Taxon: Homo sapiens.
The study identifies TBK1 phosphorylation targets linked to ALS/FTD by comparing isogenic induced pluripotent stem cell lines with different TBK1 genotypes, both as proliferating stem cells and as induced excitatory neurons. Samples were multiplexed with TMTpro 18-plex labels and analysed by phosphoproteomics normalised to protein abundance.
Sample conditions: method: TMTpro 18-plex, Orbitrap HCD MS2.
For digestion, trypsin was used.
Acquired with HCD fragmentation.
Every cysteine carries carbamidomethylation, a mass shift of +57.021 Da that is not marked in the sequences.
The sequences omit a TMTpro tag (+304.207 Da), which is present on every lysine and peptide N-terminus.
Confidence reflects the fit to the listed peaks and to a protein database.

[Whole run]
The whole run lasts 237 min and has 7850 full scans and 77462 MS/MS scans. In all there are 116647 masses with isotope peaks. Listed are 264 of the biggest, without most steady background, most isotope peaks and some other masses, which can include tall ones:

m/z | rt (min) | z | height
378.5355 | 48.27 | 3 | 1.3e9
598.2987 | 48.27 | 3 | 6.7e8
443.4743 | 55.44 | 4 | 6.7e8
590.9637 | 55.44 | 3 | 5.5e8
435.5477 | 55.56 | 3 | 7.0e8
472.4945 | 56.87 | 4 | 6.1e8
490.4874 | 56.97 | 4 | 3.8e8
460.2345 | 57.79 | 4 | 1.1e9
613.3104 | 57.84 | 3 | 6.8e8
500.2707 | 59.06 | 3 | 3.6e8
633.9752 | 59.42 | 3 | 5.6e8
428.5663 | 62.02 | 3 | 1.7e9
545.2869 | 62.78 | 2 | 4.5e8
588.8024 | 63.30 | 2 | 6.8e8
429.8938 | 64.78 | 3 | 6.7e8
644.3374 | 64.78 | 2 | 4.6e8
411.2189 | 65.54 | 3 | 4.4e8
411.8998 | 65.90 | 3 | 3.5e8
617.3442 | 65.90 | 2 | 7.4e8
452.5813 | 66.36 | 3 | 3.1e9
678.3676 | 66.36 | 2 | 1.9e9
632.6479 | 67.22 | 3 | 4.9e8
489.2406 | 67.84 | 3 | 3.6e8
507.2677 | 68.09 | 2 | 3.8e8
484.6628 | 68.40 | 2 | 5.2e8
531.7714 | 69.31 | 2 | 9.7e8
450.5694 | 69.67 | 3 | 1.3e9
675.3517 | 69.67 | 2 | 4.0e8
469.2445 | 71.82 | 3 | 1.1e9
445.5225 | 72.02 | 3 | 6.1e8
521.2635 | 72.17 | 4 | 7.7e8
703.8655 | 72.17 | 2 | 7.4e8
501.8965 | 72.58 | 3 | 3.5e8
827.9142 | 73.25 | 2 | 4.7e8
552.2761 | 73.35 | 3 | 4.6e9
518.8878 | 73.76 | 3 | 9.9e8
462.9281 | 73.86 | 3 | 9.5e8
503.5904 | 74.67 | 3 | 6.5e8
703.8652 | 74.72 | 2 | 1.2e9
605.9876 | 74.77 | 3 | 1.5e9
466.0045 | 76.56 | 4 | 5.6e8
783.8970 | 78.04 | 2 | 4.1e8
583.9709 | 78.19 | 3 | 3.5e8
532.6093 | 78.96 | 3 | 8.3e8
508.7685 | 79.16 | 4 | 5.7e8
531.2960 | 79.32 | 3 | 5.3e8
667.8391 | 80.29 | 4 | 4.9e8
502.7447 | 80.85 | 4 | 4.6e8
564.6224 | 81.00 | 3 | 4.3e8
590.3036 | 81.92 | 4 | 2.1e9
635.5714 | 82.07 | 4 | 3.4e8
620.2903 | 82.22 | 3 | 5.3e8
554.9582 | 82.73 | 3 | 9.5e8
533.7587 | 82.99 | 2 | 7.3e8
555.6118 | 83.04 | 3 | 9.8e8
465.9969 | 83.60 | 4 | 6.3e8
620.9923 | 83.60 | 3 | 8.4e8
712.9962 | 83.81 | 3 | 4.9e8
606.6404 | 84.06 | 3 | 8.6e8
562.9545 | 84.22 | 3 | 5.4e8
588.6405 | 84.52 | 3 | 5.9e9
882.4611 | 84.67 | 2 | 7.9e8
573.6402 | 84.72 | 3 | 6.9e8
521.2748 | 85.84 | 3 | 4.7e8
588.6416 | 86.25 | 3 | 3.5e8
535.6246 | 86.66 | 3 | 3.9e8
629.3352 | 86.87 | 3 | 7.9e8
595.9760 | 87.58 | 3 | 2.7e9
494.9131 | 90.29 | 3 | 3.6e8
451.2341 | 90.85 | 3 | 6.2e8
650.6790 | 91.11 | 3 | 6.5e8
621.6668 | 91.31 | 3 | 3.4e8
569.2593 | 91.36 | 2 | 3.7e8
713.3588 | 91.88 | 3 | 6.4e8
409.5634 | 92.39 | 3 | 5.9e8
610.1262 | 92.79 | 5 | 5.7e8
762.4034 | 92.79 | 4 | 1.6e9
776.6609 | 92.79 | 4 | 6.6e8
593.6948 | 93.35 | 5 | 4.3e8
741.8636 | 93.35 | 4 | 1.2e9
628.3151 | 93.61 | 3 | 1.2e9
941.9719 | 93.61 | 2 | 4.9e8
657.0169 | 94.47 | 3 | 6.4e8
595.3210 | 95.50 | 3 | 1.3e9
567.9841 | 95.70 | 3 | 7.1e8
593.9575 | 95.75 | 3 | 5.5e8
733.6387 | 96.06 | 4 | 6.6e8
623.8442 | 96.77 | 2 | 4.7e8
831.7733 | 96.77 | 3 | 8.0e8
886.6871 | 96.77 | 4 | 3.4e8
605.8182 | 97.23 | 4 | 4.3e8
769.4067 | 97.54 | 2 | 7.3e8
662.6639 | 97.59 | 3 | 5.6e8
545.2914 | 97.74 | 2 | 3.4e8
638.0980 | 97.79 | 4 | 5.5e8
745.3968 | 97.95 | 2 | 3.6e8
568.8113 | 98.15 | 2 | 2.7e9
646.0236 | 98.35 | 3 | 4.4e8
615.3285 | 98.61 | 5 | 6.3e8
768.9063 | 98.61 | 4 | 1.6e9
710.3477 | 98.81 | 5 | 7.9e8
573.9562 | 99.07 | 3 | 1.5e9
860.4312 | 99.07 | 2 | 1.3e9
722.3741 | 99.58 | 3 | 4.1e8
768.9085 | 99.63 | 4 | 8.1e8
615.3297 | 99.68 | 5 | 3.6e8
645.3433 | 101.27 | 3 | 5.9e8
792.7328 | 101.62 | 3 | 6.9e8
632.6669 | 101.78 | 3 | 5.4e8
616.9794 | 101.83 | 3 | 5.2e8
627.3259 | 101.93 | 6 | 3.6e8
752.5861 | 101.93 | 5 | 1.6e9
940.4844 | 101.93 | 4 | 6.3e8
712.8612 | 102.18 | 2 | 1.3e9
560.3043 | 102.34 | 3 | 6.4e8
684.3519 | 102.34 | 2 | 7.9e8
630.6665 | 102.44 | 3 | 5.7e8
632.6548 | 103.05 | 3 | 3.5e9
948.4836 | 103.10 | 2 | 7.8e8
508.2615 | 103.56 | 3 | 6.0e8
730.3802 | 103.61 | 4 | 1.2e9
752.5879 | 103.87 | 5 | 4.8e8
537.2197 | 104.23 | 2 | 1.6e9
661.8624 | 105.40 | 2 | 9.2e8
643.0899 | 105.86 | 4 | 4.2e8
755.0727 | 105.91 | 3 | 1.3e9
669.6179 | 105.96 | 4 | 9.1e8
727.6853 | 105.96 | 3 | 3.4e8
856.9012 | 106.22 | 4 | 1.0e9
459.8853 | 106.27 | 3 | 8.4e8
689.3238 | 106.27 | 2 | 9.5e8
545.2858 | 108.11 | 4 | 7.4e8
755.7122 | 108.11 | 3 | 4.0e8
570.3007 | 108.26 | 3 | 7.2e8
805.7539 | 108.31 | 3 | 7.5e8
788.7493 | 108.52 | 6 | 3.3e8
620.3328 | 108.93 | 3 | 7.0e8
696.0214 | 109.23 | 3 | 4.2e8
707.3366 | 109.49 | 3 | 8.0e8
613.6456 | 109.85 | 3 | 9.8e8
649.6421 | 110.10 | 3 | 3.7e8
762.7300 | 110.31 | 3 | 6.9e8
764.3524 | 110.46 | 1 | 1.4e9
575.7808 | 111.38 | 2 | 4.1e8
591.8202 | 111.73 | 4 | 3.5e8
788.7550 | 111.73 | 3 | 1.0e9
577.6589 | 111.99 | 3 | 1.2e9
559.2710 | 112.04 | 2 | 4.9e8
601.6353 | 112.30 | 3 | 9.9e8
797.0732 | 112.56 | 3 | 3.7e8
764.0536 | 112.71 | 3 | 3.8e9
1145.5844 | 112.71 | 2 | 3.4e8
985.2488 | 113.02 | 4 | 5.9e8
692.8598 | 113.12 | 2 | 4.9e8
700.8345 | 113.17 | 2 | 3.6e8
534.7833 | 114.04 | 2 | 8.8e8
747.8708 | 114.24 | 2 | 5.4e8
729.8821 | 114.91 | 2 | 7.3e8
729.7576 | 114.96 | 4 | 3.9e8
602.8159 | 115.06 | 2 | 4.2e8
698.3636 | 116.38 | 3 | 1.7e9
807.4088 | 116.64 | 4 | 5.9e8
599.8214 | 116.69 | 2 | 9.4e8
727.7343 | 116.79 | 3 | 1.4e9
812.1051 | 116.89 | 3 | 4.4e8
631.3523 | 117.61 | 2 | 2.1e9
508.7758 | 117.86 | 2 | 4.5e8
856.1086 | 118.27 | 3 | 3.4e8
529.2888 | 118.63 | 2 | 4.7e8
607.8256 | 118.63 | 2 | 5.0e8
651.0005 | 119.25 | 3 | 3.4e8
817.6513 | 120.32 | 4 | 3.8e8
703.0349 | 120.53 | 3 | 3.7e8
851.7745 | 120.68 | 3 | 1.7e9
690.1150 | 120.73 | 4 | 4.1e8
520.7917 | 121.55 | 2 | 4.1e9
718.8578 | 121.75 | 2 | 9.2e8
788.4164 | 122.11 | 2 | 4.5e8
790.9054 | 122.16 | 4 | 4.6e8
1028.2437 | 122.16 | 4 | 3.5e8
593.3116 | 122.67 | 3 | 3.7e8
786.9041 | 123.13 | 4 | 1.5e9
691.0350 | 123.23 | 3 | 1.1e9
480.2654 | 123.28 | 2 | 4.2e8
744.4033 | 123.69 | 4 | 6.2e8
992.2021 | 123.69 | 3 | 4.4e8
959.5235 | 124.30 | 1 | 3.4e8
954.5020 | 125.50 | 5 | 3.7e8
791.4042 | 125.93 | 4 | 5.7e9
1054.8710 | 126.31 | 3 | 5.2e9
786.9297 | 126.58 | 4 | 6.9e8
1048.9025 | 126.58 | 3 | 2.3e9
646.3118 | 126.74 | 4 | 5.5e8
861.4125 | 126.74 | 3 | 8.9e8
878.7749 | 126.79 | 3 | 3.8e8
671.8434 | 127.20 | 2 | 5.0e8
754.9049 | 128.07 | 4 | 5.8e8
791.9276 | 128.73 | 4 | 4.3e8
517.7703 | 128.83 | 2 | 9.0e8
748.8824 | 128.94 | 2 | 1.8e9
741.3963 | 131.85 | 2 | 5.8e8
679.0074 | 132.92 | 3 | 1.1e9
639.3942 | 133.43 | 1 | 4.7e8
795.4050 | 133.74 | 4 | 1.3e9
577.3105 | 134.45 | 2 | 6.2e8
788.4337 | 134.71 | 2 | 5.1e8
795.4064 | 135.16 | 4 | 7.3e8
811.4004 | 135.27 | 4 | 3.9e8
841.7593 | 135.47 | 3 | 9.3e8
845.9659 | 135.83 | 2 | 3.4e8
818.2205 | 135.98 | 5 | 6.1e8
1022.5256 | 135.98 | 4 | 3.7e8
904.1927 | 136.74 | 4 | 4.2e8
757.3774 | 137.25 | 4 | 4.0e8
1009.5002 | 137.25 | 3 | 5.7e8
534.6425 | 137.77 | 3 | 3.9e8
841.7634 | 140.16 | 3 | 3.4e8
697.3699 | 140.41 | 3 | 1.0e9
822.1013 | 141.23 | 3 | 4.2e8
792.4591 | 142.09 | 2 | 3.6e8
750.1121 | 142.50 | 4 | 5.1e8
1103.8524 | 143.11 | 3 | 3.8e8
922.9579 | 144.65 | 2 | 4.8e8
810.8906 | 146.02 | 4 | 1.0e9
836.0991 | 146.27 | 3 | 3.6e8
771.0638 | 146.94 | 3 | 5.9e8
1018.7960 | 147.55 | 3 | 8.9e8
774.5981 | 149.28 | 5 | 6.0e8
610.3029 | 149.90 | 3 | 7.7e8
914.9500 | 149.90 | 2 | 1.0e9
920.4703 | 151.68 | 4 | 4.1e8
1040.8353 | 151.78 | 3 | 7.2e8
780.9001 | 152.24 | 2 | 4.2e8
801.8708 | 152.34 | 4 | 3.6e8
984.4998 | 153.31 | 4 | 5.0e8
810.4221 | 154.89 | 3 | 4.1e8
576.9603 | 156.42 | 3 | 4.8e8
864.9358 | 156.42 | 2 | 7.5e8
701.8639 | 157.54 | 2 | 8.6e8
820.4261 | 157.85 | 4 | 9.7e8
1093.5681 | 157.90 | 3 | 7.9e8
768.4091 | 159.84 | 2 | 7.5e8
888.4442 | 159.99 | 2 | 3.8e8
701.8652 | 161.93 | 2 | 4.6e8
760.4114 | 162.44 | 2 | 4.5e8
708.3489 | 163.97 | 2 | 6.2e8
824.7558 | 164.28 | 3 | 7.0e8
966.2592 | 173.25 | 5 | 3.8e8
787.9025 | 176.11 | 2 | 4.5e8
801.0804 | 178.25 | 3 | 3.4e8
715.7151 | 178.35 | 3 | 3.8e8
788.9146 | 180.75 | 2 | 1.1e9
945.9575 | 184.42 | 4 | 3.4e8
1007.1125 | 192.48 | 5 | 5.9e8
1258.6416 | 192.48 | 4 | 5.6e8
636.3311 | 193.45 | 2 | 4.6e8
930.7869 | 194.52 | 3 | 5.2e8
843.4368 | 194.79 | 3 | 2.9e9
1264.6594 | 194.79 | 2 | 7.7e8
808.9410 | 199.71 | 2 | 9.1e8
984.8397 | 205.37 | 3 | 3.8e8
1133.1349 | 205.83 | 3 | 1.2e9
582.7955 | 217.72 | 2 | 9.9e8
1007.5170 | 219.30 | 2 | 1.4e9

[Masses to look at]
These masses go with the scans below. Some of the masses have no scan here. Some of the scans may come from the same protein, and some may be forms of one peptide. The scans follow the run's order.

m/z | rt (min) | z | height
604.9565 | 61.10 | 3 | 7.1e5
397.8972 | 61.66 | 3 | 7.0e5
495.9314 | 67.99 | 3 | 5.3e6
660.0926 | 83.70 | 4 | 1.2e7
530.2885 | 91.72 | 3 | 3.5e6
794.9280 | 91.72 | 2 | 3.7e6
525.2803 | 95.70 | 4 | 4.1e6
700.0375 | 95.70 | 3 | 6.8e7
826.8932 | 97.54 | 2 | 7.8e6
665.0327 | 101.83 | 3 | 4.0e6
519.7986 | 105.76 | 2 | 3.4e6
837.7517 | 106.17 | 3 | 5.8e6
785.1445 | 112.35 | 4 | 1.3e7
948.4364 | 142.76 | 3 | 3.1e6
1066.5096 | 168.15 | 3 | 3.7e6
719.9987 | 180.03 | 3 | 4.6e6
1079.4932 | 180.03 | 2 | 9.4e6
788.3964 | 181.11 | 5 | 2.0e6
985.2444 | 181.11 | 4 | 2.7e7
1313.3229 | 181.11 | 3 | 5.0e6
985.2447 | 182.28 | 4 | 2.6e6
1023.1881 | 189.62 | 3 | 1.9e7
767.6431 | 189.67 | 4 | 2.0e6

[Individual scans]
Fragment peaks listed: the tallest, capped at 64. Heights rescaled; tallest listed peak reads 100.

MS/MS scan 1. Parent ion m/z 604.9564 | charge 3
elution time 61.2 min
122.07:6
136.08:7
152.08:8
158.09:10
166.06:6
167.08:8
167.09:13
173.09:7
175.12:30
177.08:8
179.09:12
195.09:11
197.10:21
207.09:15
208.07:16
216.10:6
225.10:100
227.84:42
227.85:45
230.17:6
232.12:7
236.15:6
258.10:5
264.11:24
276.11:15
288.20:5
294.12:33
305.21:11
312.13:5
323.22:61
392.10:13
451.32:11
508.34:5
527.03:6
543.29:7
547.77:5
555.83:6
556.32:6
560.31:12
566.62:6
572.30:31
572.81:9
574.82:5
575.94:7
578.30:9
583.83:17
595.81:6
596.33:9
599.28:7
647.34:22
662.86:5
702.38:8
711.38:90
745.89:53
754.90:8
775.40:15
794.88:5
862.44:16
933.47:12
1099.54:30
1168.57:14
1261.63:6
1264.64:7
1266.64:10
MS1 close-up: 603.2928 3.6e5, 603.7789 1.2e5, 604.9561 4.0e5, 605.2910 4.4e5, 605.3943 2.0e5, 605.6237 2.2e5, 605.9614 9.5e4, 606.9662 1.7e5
Call: SHS(+79.97)PSASQSGSQLR [possible, 40%]; alternatively SHSPS(+79.97)ASQSGSQLR [possible, 40%]; alternatively S(+79.97)HSPSASQSGSQLR [unlikely, 10%]
Too few site-determining ions to place the modification firmly.
Source protein: LIM domain only protein 7 (LMO7, Q8WWI1)
Explained peaks (best match): 175.12 y1; 288.20 y2; 560.31 y5; 647.34 y6; 775.40 y7; 862.44 y8; 933.47 y9; 158.09 y1-NH3; 543.29 y5-NH3; 1099.54 y11-H2O; 572.30 precursor-H3PO4(3+); 599.28 precursor-NH3(3+); 305.21 intact tag

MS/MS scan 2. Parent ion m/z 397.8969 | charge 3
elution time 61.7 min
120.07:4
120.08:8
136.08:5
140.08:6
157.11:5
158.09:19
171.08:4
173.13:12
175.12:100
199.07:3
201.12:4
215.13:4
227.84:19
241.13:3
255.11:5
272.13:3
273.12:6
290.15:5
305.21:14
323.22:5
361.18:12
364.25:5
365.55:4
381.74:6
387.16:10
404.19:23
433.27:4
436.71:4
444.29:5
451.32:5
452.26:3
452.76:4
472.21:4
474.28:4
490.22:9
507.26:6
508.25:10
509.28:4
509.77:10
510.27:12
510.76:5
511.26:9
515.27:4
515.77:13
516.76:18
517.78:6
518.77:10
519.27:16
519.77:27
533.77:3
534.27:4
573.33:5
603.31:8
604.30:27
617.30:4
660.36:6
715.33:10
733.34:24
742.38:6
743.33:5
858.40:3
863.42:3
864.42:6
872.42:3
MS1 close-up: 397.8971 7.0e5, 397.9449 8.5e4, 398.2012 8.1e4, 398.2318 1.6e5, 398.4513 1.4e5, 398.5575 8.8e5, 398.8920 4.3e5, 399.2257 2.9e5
Call: QRLEGER [probable, 85%]
Source protein: Serine/threonine-protein kinase MRCK gamma (CDC42BPG, Q6DT37)
Explained peaks: 175.12 y1; 361.18 y3; 490.22 y4; 603.31 y5; 433.27 b1; 509.28 b6(2+); 157.11 y1-H2O; 158.09 y1-NH3; 472.21 y4-H2O; 742.38 y6-NH3; 305.21 intact tag

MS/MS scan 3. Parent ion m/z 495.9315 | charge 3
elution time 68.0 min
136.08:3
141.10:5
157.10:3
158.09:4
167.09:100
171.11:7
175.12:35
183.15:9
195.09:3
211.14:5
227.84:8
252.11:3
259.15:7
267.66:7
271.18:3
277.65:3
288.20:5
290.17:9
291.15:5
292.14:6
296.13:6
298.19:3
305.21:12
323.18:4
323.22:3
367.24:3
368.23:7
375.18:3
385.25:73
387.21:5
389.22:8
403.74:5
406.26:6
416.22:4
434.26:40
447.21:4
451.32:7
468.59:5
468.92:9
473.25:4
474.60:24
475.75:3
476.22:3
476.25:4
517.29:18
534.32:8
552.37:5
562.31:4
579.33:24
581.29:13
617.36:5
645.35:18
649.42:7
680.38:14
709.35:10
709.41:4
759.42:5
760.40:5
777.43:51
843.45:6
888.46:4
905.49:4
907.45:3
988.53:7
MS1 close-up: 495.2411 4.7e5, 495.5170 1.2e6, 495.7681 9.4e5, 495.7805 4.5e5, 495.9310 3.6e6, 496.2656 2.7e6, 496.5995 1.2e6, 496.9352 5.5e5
Call: M(+15.99)EAGGERFLR [possible, 50%]
Source protein: Protocadherin beta-3 (PCDHB3, Q9Y5E6), if the peptide is right
Explained peaks: 175.12 y1; 288.20 y2; 777.43 y6; 389.22 y6(2+); 905.49 y8; 581.29 b2; 709.35 b4; 158.09 y1-NH3; 271.18 y2-NH3; 759.42 y6-H2O; 760.40 y6-NH3; 888.46 y8-NH3; 517.29 b2-CH4SO; 645.35 b4-CH4SO; 474.60 precursor-CH4SO(3+); 305.21 intact tag

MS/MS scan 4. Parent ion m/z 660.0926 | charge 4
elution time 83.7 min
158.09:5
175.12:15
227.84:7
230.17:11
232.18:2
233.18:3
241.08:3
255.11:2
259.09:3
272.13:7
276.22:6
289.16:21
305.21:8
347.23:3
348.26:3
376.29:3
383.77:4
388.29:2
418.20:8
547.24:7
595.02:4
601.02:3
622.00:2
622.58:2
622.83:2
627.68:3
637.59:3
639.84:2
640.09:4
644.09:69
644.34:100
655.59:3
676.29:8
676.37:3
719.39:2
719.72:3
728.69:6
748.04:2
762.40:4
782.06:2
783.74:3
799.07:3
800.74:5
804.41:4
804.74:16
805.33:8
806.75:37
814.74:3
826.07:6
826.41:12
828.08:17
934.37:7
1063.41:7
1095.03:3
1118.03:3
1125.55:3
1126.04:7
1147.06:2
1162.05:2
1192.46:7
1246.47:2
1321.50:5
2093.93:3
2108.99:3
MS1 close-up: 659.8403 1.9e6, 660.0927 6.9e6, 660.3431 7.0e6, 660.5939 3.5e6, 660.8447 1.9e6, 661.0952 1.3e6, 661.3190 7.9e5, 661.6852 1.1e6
Call: M(+15.99)KKEEEEEEEENR [confident, 99%]
Source protein: Protein FAM177A1 (FAM177A1, Q8N128)
Explained peaks: 175.12 y1; 289.16 y2; 418.20 y3; 547.24 y4; 676.29 y5; 805.33 y6; 934.37 y7; 1063.41 y8; 1192.46 y9; 1321.50 y10; 783.74 b11(3+); 158.09 y1-NH3; 272.13 y2-NH3; 644.09 precursor-CH4SO(4+); 655.59 precursor-H2O(4+); 305.21 intact tag; 644.34 precursor-CH4SO(4+) M+1

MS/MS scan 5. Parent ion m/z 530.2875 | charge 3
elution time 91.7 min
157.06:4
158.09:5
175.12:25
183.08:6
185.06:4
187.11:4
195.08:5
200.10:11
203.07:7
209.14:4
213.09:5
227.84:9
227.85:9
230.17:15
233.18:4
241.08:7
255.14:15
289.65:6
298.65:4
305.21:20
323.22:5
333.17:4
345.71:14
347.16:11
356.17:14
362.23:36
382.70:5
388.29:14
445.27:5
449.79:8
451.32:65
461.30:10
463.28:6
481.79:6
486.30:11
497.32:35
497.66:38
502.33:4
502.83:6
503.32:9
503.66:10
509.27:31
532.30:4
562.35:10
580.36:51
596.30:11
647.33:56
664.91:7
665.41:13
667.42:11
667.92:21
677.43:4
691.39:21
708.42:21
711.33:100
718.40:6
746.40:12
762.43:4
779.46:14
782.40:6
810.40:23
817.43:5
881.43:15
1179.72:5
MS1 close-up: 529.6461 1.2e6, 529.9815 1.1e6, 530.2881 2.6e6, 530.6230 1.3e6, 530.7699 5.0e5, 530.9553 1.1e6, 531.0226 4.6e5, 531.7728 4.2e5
Call: GM(+15.99)SDVAQEK [confident, 99%]
Source protein: Protein flightless-1 homolog (FLII, Q13045)
Explained peaks: 451.32 y1; 580.36 y2; 708.42 y3; 779.46 y4; 362.23 b1; 509.27 b2; 596.30 b3; 711.33 b4; 810.40 b5; 881.43 b6; 562.35 y2-H2O; 691.39 y3-NH3; 345.71 y3-H2O(2+); 762.43 y4-NH3; 445.27 b2-CH4SO; 532.30 b3-CH4SO; 647.33 b4-CH4SO; 746.40 b5-CH4SO; 817.43 b6-CH4SO; 782.40 a5; 185.06 internal SD-H2O; 200.10 internal AQ; 203.07 internal SD; 305.21 intact tag

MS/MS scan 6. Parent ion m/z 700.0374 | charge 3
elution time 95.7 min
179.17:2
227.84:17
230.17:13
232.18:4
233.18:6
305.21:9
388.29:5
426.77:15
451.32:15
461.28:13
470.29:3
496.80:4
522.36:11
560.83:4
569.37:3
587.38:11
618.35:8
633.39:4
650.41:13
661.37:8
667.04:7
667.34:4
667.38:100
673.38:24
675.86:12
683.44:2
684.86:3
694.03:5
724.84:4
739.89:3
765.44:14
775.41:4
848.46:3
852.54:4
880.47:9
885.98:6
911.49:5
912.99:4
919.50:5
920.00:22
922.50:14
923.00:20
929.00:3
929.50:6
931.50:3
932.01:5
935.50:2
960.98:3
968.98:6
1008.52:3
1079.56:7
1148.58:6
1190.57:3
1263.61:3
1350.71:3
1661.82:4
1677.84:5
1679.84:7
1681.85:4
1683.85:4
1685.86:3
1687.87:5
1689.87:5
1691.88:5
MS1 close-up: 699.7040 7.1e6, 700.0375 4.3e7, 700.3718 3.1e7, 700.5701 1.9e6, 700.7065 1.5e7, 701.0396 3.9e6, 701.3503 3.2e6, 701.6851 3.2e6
Call: KDS(+79.97)AQDDQAK [confident, 99%]
Source protein: Protein flightless-1 homolog (FLII, Q13045)
Explained peaks: 451.32 y1; 522.36 y2; 650.41 y3; 765.44 y4; 880.47 y5; 1008.52 y6; 1079.56 y7; 852.54 b2; 426.77 b2(2+); 667.34 b6(2+); 724.84 b7(2+); 633.39 y3-NH3; 1148.58 y8-H3PO4; 1263.61 y9-H3PO4; 461.28 b3-H3PO4(2+); 496.80 b4-H3PO4(2+); 560.83 b5-H3PO4(2+); 618.35 b6-H3PO4(2+); 1350.71 b7-H3PO4; 675.86 b7-H3PO4(2+); 739.89 b8-H3PO4(2+); 775.41 b9-H3PO4(2+); 667.38 precursor-H3PO4(3+); 694.03 precursor-H2O(3+); 305.21 intact tag

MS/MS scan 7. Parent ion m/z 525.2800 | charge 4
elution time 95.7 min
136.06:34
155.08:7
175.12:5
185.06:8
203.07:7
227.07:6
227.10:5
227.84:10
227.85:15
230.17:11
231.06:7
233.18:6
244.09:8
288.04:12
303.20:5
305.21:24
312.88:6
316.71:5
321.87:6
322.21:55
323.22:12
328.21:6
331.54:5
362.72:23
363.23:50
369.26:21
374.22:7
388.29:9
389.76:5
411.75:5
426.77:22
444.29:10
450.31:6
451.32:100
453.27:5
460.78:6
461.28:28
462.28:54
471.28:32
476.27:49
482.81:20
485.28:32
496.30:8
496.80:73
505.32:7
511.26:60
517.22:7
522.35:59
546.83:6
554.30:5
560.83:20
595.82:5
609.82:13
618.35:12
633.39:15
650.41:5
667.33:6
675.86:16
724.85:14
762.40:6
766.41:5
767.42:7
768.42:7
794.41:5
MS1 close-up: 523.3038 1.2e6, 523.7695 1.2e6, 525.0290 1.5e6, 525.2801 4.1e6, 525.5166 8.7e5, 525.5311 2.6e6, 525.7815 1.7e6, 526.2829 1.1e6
Same neutral mass as scan 6, at another charge and at about the same time. Recurring here: that scan's b2(2+), b6(2+), b7(2+), y1, y2 and y3.
Call: KDS(+79.97)AQDDQAK [confident, 99%]
Source protein: Protein flightless-1 homolog (FLII, Q13045)
Explained peaks: 451.32 y1; 522.35 y2; 650.41 y3; 369.26 b1(2+); 426.77 b2(2+); 609.82 b5(2+); 667.33 b6(2+); 724.85 b7(2+); 633.39 y3-NH3; 461.28 b3-H3PO4(2+); 496.80 b4-H3PO4(2+); 560.83 b5-H3PO4(2+); 618.35 b6-H3PO4(2+); 675.86 b7-H3PO4(2+); 305.21 intact tag

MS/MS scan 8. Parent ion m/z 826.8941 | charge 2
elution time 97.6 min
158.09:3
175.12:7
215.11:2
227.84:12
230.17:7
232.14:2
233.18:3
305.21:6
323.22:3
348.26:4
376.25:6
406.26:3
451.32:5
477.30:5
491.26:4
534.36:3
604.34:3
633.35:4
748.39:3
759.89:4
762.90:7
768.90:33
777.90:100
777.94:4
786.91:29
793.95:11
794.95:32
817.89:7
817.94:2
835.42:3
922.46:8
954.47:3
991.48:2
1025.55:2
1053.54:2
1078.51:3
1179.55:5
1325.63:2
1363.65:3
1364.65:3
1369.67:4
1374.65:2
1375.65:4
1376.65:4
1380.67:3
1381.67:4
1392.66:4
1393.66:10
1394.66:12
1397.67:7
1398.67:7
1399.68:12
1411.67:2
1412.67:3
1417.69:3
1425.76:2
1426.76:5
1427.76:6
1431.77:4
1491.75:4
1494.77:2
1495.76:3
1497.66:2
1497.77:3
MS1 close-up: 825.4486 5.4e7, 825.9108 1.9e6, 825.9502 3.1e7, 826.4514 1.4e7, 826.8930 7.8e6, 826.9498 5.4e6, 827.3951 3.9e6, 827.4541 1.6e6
Call: ATSS(+79.97)SSGSLSATGR [likely, 70%]; alternatively ATS(+79.97)SSSGSLSATGR [unlikely, 25%]
Too few site-determining ions to place the modification firmly.
Source protein: Lamin-B2 (LMNB2, Q03252)
Explained peaks (best match): 175.12 y1; 232.14 y2; 491.26 y5; 604.34 y6; 748.39 y8; 835.42 y9; 922.46 y10; 376.25 b1; 477.30 b2; 158.09 y1-NH3; 215.11 y2-NH3; 991.48 y11-H3PO4; 1078.51 y12-H3PO4; 1179.55 y13-H3PO4; 633.35 b4-H3PO4; 348.26 a1; 777.90 precursor-H3PO4(2+); 817.89 precursor-H2O(2+); 305.21 intact tag

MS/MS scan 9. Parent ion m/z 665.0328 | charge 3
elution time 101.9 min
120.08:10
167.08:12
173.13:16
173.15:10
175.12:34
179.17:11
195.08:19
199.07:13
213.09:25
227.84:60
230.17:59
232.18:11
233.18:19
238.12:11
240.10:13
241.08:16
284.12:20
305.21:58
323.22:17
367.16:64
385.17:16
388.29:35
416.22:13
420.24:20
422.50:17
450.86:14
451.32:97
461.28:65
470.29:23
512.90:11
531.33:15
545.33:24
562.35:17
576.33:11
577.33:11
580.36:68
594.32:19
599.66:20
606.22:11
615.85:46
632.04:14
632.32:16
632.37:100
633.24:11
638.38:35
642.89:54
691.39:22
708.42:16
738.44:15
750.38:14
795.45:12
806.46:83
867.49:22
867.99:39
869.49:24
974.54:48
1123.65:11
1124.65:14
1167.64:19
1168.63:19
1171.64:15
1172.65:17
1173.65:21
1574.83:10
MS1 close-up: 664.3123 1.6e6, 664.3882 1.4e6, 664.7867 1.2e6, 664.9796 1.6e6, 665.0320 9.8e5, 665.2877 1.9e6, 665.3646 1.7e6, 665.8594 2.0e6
Call: DKS(+79.97)PAPEEK [confident, 99%]
Source protein: Serine/threonine-protein kinase MRCK gamma (CDC42BPG, Q6DT37)
Explained peaks: 451.32 y1; 580.36 y2; 806.46 y4; 974.54 y6; 420.24 b1; 594.32 b5(2+); 562.35 y2-H2O; 691.39 y3-H2O; 738.44 y8-H3PO4(2+); 461.28 b3-H3PO4(2+); 545.33 b5-H3PO4(2+); 632.37 precursor-H3PO4(3+); 305.21 intact tag

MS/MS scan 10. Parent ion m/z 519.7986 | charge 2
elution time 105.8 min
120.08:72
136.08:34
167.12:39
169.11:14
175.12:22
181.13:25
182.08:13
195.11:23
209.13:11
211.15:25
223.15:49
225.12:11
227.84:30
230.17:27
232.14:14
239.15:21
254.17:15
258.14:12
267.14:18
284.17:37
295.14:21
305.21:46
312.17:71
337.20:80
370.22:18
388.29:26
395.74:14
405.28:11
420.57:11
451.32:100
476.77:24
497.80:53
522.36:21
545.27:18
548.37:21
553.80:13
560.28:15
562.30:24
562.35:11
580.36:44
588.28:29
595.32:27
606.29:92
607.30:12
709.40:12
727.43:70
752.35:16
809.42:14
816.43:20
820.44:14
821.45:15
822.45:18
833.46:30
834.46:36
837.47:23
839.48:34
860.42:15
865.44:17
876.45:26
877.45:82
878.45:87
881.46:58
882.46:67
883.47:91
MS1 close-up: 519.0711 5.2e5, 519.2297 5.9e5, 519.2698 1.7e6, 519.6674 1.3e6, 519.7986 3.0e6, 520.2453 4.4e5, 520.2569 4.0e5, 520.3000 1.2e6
Call: unassigned

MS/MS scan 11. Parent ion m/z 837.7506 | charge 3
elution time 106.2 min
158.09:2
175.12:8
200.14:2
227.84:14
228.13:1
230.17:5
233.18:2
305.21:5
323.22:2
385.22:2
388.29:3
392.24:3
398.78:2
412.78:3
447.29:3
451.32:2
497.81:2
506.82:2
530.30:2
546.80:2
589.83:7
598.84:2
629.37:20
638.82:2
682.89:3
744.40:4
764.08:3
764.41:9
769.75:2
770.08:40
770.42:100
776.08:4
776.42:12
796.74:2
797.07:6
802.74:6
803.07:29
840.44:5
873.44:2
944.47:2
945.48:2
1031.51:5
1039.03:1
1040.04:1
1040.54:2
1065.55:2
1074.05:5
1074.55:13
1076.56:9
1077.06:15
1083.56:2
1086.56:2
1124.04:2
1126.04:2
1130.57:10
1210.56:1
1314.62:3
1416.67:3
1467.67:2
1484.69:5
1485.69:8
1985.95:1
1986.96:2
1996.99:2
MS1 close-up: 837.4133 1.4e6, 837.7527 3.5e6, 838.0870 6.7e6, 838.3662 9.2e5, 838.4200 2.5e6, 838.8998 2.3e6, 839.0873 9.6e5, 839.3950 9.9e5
Call: GSKSMS(+79.97)DVSAEDVQNLR [likely, 70%]; alternatively GSKS(+79.97)MSDVSAEDVQNLR [unlikely, 10%]; alternatively GS(+79.97)KSMSDVSAEDVQNLR [unlikely, 5%]
Too few site-determining ions to place the modification firmly.
Source protein: LIM domain only protein 7 (LMO7, Q8WWI1)
Explained peaks (best match): 175.12 y1; 530.30 y4; 629.37 y5; 744.40 y6; 873.44 y7; 944.47 y8; 1031.51 y9; 1130.57 y10; 158.09 y1-NH3; 385.22 y3-NH3; 1314.62 y12-H3PO4; 305.21 intact tag; 945.48 y8 M+1

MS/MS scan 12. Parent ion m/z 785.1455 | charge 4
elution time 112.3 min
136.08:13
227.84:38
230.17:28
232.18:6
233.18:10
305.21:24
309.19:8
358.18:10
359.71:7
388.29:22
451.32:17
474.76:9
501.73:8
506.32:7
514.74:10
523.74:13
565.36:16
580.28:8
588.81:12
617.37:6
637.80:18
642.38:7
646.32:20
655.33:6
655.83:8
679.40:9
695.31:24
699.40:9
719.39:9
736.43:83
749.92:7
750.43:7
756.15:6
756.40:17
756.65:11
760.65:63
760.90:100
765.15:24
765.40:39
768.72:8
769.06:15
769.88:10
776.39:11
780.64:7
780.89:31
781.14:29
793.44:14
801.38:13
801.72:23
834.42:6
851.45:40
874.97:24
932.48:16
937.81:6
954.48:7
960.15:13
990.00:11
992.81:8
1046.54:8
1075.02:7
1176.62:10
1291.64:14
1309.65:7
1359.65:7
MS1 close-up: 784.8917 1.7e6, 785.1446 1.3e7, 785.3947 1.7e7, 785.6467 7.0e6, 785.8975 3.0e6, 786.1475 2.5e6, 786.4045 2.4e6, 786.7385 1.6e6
Call: SRSTT(+79.97)ELDDYSTNKN(+0.98)GNNK [probable, 90%]
Source protein: LIM domain only protein 7 (LMO7, Q8WWI1)
Explained peaks: 451.32 y1; 565.36 y2; 679.40 y3; 851.45 y5; 642.38 y6(2+); 699.40 y7(2+); 749.92 y8(2+); 793.44 y9(2+); 874.97 y10(2+); 932.48 y11(2+); 990.00 y12(2+); 1046.54 y13(2+); 736.43 b4; 523.74 b6(2+); 580.28 b7(2+); 637.80 b8(2+); 695.31 b9(2+); 801.38 b15(3+); 834.42 y5-NH3; 617.37 b3-H2O; 309.19 b3-H2O(2+); 719.39 b4-NH3; 359.71 b4-H2O(2+); 474.76 b6-H3PO4(2+); 514.74 b6-H2O(2+); 1176.62 b8-H3PO4; 588.81 b8-H3PO4(2+); 1291.64 b9-H3PO4; 646.32 b9-H3PO4(2+); 760.65 precursor-H3PO4(4+); 780.64 precursor-H2O(4+); 780.89 precursor-NH3(4+); 136.08 imm(Y); 305.21 intact tag; 750.43 y8(2+) M+1; 760.90 precursor-H3PO4(4+) M+1; 781.14 precursor-NH3(4+) M+1; 801.72 b15(3+) M+1

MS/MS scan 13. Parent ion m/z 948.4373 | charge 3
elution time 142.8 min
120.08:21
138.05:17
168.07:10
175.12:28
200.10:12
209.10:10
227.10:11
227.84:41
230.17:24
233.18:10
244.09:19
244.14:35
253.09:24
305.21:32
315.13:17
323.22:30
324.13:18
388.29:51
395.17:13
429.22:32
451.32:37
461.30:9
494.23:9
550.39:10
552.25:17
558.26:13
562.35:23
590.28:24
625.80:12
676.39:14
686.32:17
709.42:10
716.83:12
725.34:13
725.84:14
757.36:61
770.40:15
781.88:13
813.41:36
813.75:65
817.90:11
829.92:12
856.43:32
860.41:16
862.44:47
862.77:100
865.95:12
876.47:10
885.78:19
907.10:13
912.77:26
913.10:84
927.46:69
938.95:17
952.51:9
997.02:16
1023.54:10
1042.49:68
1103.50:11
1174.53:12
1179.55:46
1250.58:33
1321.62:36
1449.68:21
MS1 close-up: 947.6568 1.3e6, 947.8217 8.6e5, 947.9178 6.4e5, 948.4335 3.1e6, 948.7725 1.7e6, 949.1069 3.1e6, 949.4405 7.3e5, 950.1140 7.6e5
Call: AFT(+79.97)DNAVAFDTGFCHVERVM(+15.99)R [possible, 40%]
Source protein: DNA repair endonuclease XPF (ERCC4, Q92889), if the peptide is right
Explained peaks: 175.12 y1; 1103.50 b7; 1174.53 b8; 1321.62 b9; 686.32 b3-H2O; 120.08 imm(F); 305.21 intact tag

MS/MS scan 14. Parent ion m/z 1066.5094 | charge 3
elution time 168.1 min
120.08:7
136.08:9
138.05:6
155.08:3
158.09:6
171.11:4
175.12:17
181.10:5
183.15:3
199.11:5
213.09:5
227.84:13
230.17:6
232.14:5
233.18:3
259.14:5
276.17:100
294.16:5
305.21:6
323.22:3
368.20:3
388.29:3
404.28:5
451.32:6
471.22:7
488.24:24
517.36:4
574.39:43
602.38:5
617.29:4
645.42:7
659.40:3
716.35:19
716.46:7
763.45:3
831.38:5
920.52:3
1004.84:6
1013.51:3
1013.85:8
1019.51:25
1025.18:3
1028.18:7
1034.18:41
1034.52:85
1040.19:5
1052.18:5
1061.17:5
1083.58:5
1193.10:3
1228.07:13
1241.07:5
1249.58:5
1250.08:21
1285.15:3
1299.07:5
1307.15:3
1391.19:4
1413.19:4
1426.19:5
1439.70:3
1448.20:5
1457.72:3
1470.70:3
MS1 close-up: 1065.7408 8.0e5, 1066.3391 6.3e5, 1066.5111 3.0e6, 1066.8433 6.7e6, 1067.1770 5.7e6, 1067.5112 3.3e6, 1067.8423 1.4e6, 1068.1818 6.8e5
Call: none found

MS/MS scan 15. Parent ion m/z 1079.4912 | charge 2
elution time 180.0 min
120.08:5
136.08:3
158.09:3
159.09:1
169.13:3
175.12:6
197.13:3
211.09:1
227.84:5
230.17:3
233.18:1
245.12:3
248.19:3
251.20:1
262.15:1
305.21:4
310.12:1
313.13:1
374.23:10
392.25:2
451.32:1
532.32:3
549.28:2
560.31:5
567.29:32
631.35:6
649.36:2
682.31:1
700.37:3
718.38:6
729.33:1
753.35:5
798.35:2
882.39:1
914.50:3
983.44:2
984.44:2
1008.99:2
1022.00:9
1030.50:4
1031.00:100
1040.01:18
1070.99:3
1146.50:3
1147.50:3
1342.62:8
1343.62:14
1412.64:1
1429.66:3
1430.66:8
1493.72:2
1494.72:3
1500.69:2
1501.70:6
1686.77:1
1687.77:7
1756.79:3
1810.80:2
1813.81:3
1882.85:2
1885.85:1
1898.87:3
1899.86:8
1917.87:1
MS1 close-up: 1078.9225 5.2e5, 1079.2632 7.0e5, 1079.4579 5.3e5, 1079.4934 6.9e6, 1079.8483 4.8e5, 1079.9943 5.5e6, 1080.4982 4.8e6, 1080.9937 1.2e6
Call: S(+79.97)WASPVYTEADGTFSR [confident, 99%]
Source protein: a variant or close relative of LIM domain only protein 7 (LMO7, Q8WWI1)
Explained peaks: 175.12 y1; 262.15 y2; 567.29 y5; 682.31 y6; 753.35 y7; 882.39 y8; 983.44 y9; 1146.50 y10; 1342.62 y12; 1429.66 y13; 1500.69 y14; 1686.77 y15; 729.33 b3; 158.09 y1-NH3; 245.12 y2-NH3; 549.28 y5-H2O; 560.31 b2-H3PO4; 631.35 b3-H3PO4; 718.38 b4-H3PO4; 798.35 b4-H2O; 914.50 b6-H3PO4; 1493.72 b11-H3PO4; 1030.50 precursor-H3PO4(2+); 120.08 imm(F); 136.08 imm(Y); 159.09 imm(W); 305.21 intact tag; 984.44 y9 M+1; 1147.50 y10 M+1

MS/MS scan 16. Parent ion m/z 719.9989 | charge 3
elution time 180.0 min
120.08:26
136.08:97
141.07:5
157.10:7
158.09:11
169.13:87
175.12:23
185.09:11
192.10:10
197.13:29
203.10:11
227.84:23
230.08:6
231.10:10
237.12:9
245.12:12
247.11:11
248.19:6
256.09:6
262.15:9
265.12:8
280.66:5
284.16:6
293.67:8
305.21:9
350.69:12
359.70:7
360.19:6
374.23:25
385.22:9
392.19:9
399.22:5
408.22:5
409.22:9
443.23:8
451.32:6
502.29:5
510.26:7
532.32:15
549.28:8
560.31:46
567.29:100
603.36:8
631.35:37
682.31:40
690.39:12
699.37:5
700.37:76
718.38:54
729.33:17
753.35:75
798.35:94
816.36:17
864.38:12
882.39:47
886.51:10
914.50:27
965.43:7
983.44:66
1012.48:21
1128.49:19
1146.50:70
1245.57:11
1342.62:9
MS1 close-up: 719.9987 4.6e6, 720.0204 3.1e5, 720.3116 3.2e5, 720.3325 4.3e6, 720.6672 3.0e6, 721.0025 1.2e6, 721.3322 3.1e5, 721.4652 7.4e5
Same neutral mass as scan 15, at another charge and at about the same time. The peaks in common include scan 15's y2, y5, y6, y7, y8, y9, y10 and y12.
Call: S(+79.97)WASPVYTEADGTFSR [confident, 99%]
Source protein: a variant or close relative of LIM domain only protein 7 (LMO7, Q8WWI1)
Explained peaks: 175.12 y1; 262.15 y2; 409.22 y3; 510.26 y4; 567.29 y5; 682.31 y6; 753.35 y7; 882.39 y8; 983.44 y9; 1146.50 y10; 1245.57 y11; 1342.62 y12; 729.33 b3; 816.36 b4; 1012.48 b6; 158.09 y1-NH3; 245.12 y2-NH3; 392.19 y3-NH3; 549.28 y5-H2O; 864.38 y8-H2O; 965.43 y9-H2O; 1128.49 y10-H2O; 560.31 b2-H3PO4; 631.35 b3-H3PO4; 718.38 b4-H3PO4; 798.35 b4-H2O; 914.50 b6-H3PO4; 157.10 internal SP-CO; 169.13 internal PV-CO; 185.09 internal SP; 197.13 internal PV; 203.10 internal TE-CO; 231.10 internal TE; 237.12 internal YT-CO; 247.11 internal YT-H2O; 265.12 internal YT; 284.16 internal SPV; 360.19 internal PVY; 120.08 imm(F); 136.08 imm(Y); 305.21 intact tag

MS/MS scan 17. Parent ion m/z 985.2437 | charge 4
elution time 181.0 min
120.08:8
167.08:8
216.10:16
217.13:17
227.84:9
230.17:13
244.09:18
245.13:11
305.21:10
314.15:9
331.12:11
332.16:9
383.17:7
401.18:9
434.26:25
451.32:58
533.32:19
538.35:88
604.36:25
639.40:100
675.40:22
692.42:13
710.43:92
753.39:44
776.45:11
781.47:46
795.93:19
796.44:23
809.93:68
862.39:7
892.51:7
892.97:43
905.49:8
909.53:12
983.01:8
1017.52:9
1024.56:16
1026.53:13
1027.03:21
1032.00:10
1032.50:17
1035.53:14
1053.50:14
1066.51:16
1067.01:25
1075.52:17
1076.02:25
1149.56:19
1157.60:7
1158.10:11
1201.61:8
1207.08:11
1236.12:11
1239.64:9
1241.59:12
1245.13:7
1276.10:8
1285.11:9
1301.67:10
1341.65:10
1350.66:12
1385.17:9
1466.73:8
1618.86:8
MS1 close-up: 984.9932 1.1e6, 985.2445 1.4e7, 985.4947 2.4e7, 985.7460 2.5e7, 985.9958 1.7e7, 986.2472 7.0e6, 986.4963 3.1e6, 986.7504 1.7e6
Call: EVAATEEDVTRLPS(+79.97)PTSPFSSLSQDQAATSK [probable, 90%]; alternatively EVAATEEDVTRLPSPTS(+79.97)PFSSLSQDQAATSK [unlikely, 10%]
Too few site-determining ions to place the modification firmly.
Source protein: LIM domain only protein 7 (LMO7, Q8WWI1)
Explained peaks (best match): 451.32 y1; 538.35 y2; 639.40 y3; 710.43 y4; 781.47 y5; 909.53 y6; 1024.56 y7; 1239.64 y9; 434.26 b1; 533.32 b2; 604.36 b3; 675.40 b4; 776.45 b5; 905.49 b6; 1149.56 b8; 753.39 b11(2+); 1618.86 b12; 809.93 b12(2+); 692.42 y4-H2O; 892.51 y6-NH3; 892.97 b14-H3PO4(2+); 1032.00 b16-H2O(2+); 1035.53 b17-H3PO4(2+); 1075.52 b17-H2O(2+); 1076.02 b17-NH3(2+); 1157.60 b19-H3PO4(2+); 1241.59 b20-NH3(2+); 1285.11 b21-NH3(2+); 1341.65 b22-NH3(2+); 1385.17 b23-NH3(2+); 216.10 internal SQ; 217.13 internal PF-CO; 244.09 internal QD; 245.13 internal PF; 314.15 internal SPF-H2O; 331.12 internal SQD; 332.16 internal SPF; 120.08 imm(F); 305.21 intact tag; 1032.50 b16-H2O(2+) M+1; 1158.10 b19-H3PO4(2+) M+1

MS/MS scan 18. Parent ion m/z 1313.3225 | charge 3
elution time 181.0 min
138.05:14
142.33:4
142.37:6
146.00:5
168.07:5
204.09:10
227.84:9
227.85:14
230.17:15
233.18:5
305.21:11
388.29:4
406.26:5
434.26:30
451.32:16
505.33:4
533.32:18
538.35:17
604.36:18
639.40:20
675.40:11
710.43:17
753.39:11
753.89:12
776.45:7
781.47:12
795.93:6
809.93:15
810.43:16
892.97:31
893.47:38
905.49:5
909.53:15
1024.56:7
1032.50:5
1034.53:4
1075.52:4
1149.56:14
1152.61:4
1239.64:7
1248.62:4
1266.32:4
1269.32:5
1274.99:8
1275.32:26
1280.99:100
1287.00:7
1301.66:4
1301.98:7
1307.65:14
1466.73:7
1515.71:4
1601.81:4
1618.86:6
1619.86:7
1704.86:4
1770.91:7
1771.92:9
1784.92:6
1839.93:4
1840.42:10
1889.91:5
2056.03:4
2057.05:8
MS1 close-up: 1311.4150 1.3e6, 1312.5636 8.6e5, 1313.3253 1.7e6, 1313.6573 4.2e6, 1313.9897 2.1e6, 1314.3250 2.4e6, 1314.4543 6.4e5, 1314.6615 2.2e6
The same neutral mass as scan 17, in a different charge state and at about the same time. Recurring here: scan 17's y1, y2, y3, y4, y5, y6, y7 and y9.
Call: EVAATEEDVTRLPS(+79.97)PTSPFSSLSQDQAATSK [probable, 95%]
Source protein: LIM domain only protein 7 (LMO7, Q8WWI1)
Explained peaks: 451.32 y1; 538.35 y2; 639.40 y3; 710.43 y4; 781.47 y5; 909.53 y6; 1024.56 y7; 1152.61 y8; 1239.64 y9; 1770.91 y14; 2056.03 y17; 434.26 b1; 533.32 b2; 604.36 b3; 675.40 b4; 776.45 b5; 905.49 b6; 1034.53 b7; 1149.56 b8; 1248.62 b9; 753.39 b11(2+); 1618.86 b12; 809.93 b12(2+); 1839.93 y15-H2O; 1784.92 b14-H3PO4; 892.97 b14-H3PO4(2+); 1075.52 b17-H2O(2+); 406.26 a1; 505.33 a2; 1307.65 precursor-NH3(3+); 305.21 intact tag; 753.89 b11(2+) M+1; 810.43 b12(2+) M+1; 893.47 b14-H3PO4(2+) M+1; 1619.86 b12 M+1; 1771.92 y14 M+1; 2057.05 y17 M+1

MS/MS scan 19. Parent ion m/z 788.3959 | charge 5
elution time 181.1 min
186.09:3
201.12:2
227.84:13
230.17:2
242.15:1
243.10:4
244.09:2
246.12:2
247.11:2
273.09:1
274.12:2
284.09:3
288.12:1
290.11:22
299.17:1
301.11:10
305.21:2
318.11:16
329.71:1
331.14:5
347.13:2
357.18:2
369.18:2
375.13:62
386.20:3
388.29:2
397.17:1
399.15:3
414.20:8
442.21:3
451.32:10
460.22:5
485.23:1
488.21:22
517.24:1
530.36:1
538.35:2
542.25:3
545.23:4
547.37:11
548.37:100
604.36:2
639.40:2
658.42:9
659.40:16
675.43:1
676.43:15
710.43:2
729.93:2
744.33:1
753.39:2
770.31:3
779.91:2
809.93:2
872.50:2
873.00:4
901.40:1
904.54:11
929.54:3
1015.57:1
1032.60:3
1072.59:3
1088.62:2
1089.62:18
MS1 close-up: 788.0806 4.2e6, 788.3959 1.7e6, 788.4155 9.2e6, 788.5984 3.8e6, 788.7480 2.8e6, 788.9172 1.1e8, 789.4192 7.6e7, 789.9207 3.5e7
Call: EVAATEEDVTRLPSPTS(+79.97)PFSSLSQDQAATSK [unlikely, 20%]; alternatively EVAATEEDVTRLPS(+79.97)PTSPFSSLSQDQAATSK [unlikely, 20%]; alternatively EVAATEEDVTRLPSPTSPFSSLS(+79.97)QDQAATSK [unlikely, 5%]; alternatively EVAATEEDVTRLPSPTSPFSS(+79.97)LSQDQAATSK [unlikely, 5%]
Too few site-determining ions to place the modification firmly.
Source protein: LIM domain only protein 7 (LMO7, Q8WWI1), if the peptide is right
Explained peaks (best match): 451.32 y1; 538.35 y2; 639.40 y3; 710.43 y4; 604.36 b3; 753.39 b11(2+); 809.93 b12(2+); 305.21 intact tag

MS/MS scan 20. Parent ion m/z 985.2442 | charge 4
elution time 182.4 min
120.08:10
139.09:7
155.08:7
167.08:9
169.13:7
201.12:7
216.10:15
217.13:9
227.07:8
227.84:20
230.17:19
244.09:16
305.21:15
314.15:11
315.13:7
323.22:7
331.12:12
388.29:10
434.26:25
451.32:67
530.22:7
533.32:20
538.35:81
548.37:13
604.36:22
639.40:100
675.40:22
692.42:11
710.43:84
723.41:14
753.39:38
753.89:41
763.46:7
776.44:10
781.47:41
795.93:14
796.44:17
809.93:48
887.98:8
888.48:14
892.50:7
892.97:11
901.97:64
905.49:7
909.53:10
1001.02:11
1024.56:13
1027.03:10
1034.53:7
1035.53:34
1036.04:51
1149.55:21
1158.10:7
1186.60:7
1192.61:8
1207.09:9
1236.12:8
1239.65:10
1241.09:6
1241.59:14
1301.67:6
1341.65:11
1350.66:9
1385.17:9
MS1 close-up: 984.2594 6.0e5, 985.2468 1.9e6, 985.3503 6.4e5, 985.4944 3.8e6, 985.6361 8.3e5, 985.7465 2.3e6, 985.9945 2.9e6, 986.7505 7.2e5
Same precursor as scan 17. A modification may sit on another residue here, which would move the fragments between the two sites. The peaks in common include that scan's y1, y2, y3, y4, y5, y6, y7 and y9.
Call: EVAATEEDVTRLPSPTS(+79.97)PFSSLSQDQAATSK [probable, 85%]; alternatively EVAATEEDVTRLPS(+79.97)PTSPFSSLSQDQAATSK [unlikely, 10%]
Too few site-determining ions to place the modification firmly.
Source protein: LIM domain only protein 7 (LMO7, Q8WWI1)
Explained peaks (best match): 451.32 y1; 538.35 y2; 639.40 y3; 710.43 y4; 781.47 y5; 909.53 y6; 1024.56 y7; 1239.65 y9; 434.26 b1; 533.32 b2; 604.36 b3; 675.40 b4; 776.44 b5; 905.49 b6; 1034.53 b7; 1149.55 b8; 753.39 b11(2+); 809.93 b12(2+); 901.97 b14(2+); 1001.02 b16(2+); 692.42 y4-H2O; 763.46 y5-H2O; 892.50 y6-NH3; 892.97 b14-H2O(2+); 1035.53 b17-H3PO4(2+); 1241.09 b20-H2O(2+); 1241.59 b20-NH3(2+); 1341.65 b22-NH3(2+); 1385.17 b23-NH3(2+); 201.12 internal VT; 216.10 internal SQ; 244.09 internal QD; 315.13 internal DQA; 331.12 internal SQD; 120.08 imm(F); 305.21 intact tag; 753.89 b11(2+) M+1; 1036.04 b17-H3PO4(2+) M+1

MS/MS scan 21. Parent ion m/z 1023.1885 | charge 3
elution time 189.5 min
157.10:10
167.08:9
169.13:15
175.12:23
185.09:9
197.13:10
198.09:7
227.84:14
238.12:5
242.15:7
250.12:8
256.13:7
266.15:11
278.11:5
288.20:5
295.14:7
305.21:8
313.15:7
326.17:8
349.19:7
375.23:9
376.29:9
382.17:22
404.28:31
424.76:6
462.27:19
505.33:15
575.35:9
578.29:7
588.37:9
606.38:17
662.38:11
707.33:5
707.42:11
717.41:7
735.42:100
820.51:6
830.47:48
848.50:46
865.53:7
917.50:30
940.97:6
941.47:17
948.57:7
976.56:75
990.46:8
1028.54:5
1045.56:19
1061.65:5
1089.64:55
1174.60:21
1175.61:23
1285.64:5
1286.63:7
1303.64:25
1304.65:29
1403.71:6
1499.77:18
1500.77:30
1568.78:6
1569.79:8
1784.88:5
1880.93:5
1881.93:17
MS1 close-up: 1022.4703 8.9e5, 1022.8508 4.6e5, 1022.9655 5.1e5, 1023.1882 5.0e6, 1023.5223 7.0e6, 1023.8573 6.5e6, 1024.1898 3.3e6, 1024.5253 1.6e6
Call: VTTEIQLPSQS(+79.97)PVEEQSPASLSSLR [likely, 70%]; alternatively VTTEIQLPS(+79.97)QSPVEEQSPASLSSLR [unlikely, 25%]
Too few site-determining ions to place the modification firmly.
Source protein: LIM domain only protein 7 (LMO7, Q8WWI1)
Explained peaks (best match): 175.12 y1; 288.20 y2; 375.23 y3; 462.27 y4; 575.35 y5; 662.38 y6; 830.47 y8; 917.50 y9; 1045.56 y10; 1174.60 y11; 1303.64 y12; 1499.77 y14; 404.28 b1; 505.33 b2; 606.38 b3; 735.42 b4; 848.50 b5; 976.56 b6; 1089.64 b7; 1568.78 b11; 1028.54 y10-NH3; 1285.64 y12-H2O; 1880.93 y18-H3PO4; 940.97 y18-H3PO4(2+); 588.37 b3-H2O; 717.41 b4-H2O; 376.29 a1; 707.42 a4; 820.51 a5; 948.57 a6; 1061.65 a7; 157.10 internal PS-CO; 167.08 internal PS-H2O; 169.13 internal PV-CO; 185.09 internal PS; 197.13 internal PV; 238.12 internal SPA-H2O; 242.15 internal IQ; 256.13 internal SPA; 295.14 internal PSQ-H2O; 313.15 internal PSQ; 326.17 internal PVE; 305.21 intact tag; 1175.61 y11 M+1; 1286.63 y12-H2O M+1; 1304.65 y12 M+1; 1500.77 y14 M+1; 1569.79 b11 M+1

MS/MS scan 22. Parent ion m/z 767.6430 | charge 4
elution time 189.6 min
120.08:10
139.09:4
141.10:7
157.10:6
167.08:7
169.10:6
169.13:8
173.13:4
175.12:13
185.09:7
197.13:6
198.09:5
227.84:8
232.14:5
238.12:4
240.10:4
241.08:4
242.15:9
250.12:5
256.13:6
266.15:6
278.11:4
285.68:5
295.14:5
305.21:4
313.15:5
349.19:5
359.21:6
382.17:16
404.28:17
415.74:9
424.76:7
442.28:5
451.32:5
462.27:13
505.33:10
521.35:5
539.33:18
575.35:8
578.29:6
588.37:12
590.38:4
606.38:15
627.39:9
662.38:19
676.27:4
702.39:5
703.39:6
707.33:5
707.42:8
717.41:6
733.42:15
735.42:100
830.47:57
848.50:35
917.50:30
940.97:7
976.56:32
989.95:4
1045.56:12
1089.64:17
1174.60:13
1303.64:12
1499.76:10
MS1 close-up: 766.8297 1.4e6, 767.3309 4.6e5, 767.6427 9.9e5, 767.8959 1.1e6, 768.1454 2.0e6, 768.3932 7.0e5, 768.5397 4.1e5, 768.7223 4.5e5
Call: VTTEIQLPSQS(+79.97)PVEEQSPASLSSLR [probable, 85%]; alternatively VTTEIQLPS(+79.97)QSPVEEQSPASLSSLR [unlikely, 15%]
Too few site-determining ions to place the modification firmly.
Source protein: LIM domain only protein 7 (LMO7, Q8WWI1)
Explained peaks (best match): 175.12 y1; 462.27 y4; 575.35 y5; 662.38 y6; 733.42 y7; 830.47 y8; 415.74 y8(2+); 917.50 y9; 1045.56 y10; 1174.60 y11; 1303.64 y12; 1499.76 y14; 989.95 y18(2+); 404.28 b1; 505.33 b2; 606.38 b3; 735.42 b4; 848.50 b5; 976.56 b6; 1089.64 b7; 940.97 y18-H3PO4(2+); 588.37 b3-H2O; 717.41 b4-H2O; 707.42 a4; 141.10 internal PA-CO; 157.10 internal PS-CO; 167.08 internal PS-H2O; 169.10 internal PA; 169.13 internal PV-CO; 185.09 internal PS; 197.13 internal PV; 238.12 internal SPA-H2O; 242.15 internal IQ; 256.13 internal SPA; 295.14 internal PSQ-H2O; 313.15 internal PSQ; 676.27 internal PSQS(+79.97)PV; 305.21 intact tag

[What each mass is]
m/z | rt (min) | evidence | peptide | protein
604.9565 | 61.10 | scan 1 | SHS(+79.97)PSASQSGSQLR (site uncertain) | LMO7
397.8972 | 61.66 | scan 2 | QRLEGER | CDC42BPG
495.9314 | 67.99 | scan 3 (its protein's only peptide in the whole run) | M(+15.99)EAGGERFLR (uncertain) | PCDHB3, if the peptide is right (rests on one peptide)
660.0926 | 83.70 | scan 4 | M(+15.99)KKEEEEEEEENR | FAM177A1
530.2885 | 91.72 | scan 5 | GM(+15.99)SDVAQEK | FLII
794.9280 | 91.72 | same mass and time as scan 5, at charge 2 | GM(+15.99)SDVAQEK | FLII
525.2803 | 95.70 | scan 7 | KDS(+79.97)AQDDQAK | FLII
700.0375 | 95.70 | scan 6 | KDS(+79.97)AQDDQAK | FLII
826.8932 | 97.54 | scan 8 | ATSS(+79.97)SSGSLSATGR (site uncertain) | LMNB2
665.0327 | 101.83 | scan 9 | DKS(+79.97)PAPEEK | CDC42BPG
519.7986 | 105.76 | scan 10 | not assigned | -
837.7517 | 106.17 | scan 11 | GSKSMS(+79.97)DVSAEDVQNLR (site uncertain) | LMO7
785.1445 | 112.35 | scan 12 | SRSTT(+79.97)ELDDYSTNKN(+0.98)GNNK | LMO7
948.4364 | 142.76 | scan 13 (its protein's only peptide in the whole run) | AFT(+79.97)DNAVAFDTGFCHVERVM(+15.99)R (only a guess) | ERCC4, if the peptide is right (rests on one peptide)
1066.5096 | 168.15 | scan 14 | not assigned | -
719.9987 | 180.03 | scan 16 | S(+79.97)WASPVYTEADGTFSR | a variant or close relative of LMO7
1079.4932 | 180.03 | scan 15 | S(+79.97)WASPVYTEADGTFSR | a variant or close relative of LMO7
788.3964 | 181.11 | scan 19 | EVAATEEDVTRLPSPTS(+79.97)PFSSLSQDQAATSK (only a guess) | LMO7, if the peptide is right
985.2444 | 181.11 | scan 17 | EVAATEEDVTRLPS(+79.97)PTSPFSSLSQDQAATSK (site uncertain) | LMO7
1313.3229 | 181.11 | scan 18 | EVAATEEDVTRLPS(+79.97)PTSPFSSLSQDQAATSK | LMO7
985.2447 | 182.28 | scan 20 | EVAATEEDVTRLPSPTS(+79.97)PFSSLSQDQAATSK (site uncertain) | LMO7
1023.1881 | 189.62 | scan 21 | VTTEIQLPSQS(+79.97)PVEEQSPASLSSLR (site uncertain) | LMO7
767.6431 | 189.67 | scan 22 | VTTEIQLPSQS(+79.97)PVEEQSPASLSSLR (site uncertain) | LMO7

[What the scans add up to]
- Scans 1, 11, 12, 15, 16, 17, 18, 20, 21 and 22: 6 peptides of LIM domain only protein 7 (LMO7, Q8WWI1) or of its close relatives. Scan 19 may belong here too.
- Scans 2 and 9: 2 peptides of Serine/threonine-protein kinase MRCK gamma (CDC42BPG, Q6DT37). These scans cover residues 664-670 and 1460-1468 of its 1551 residues.
- Scans 5, 6 and 7: 2 peptides of Protein flightless-1 homolog (FLII, Q13045). These scans cover residues 434-443 and 448-456 of its 1269 residues.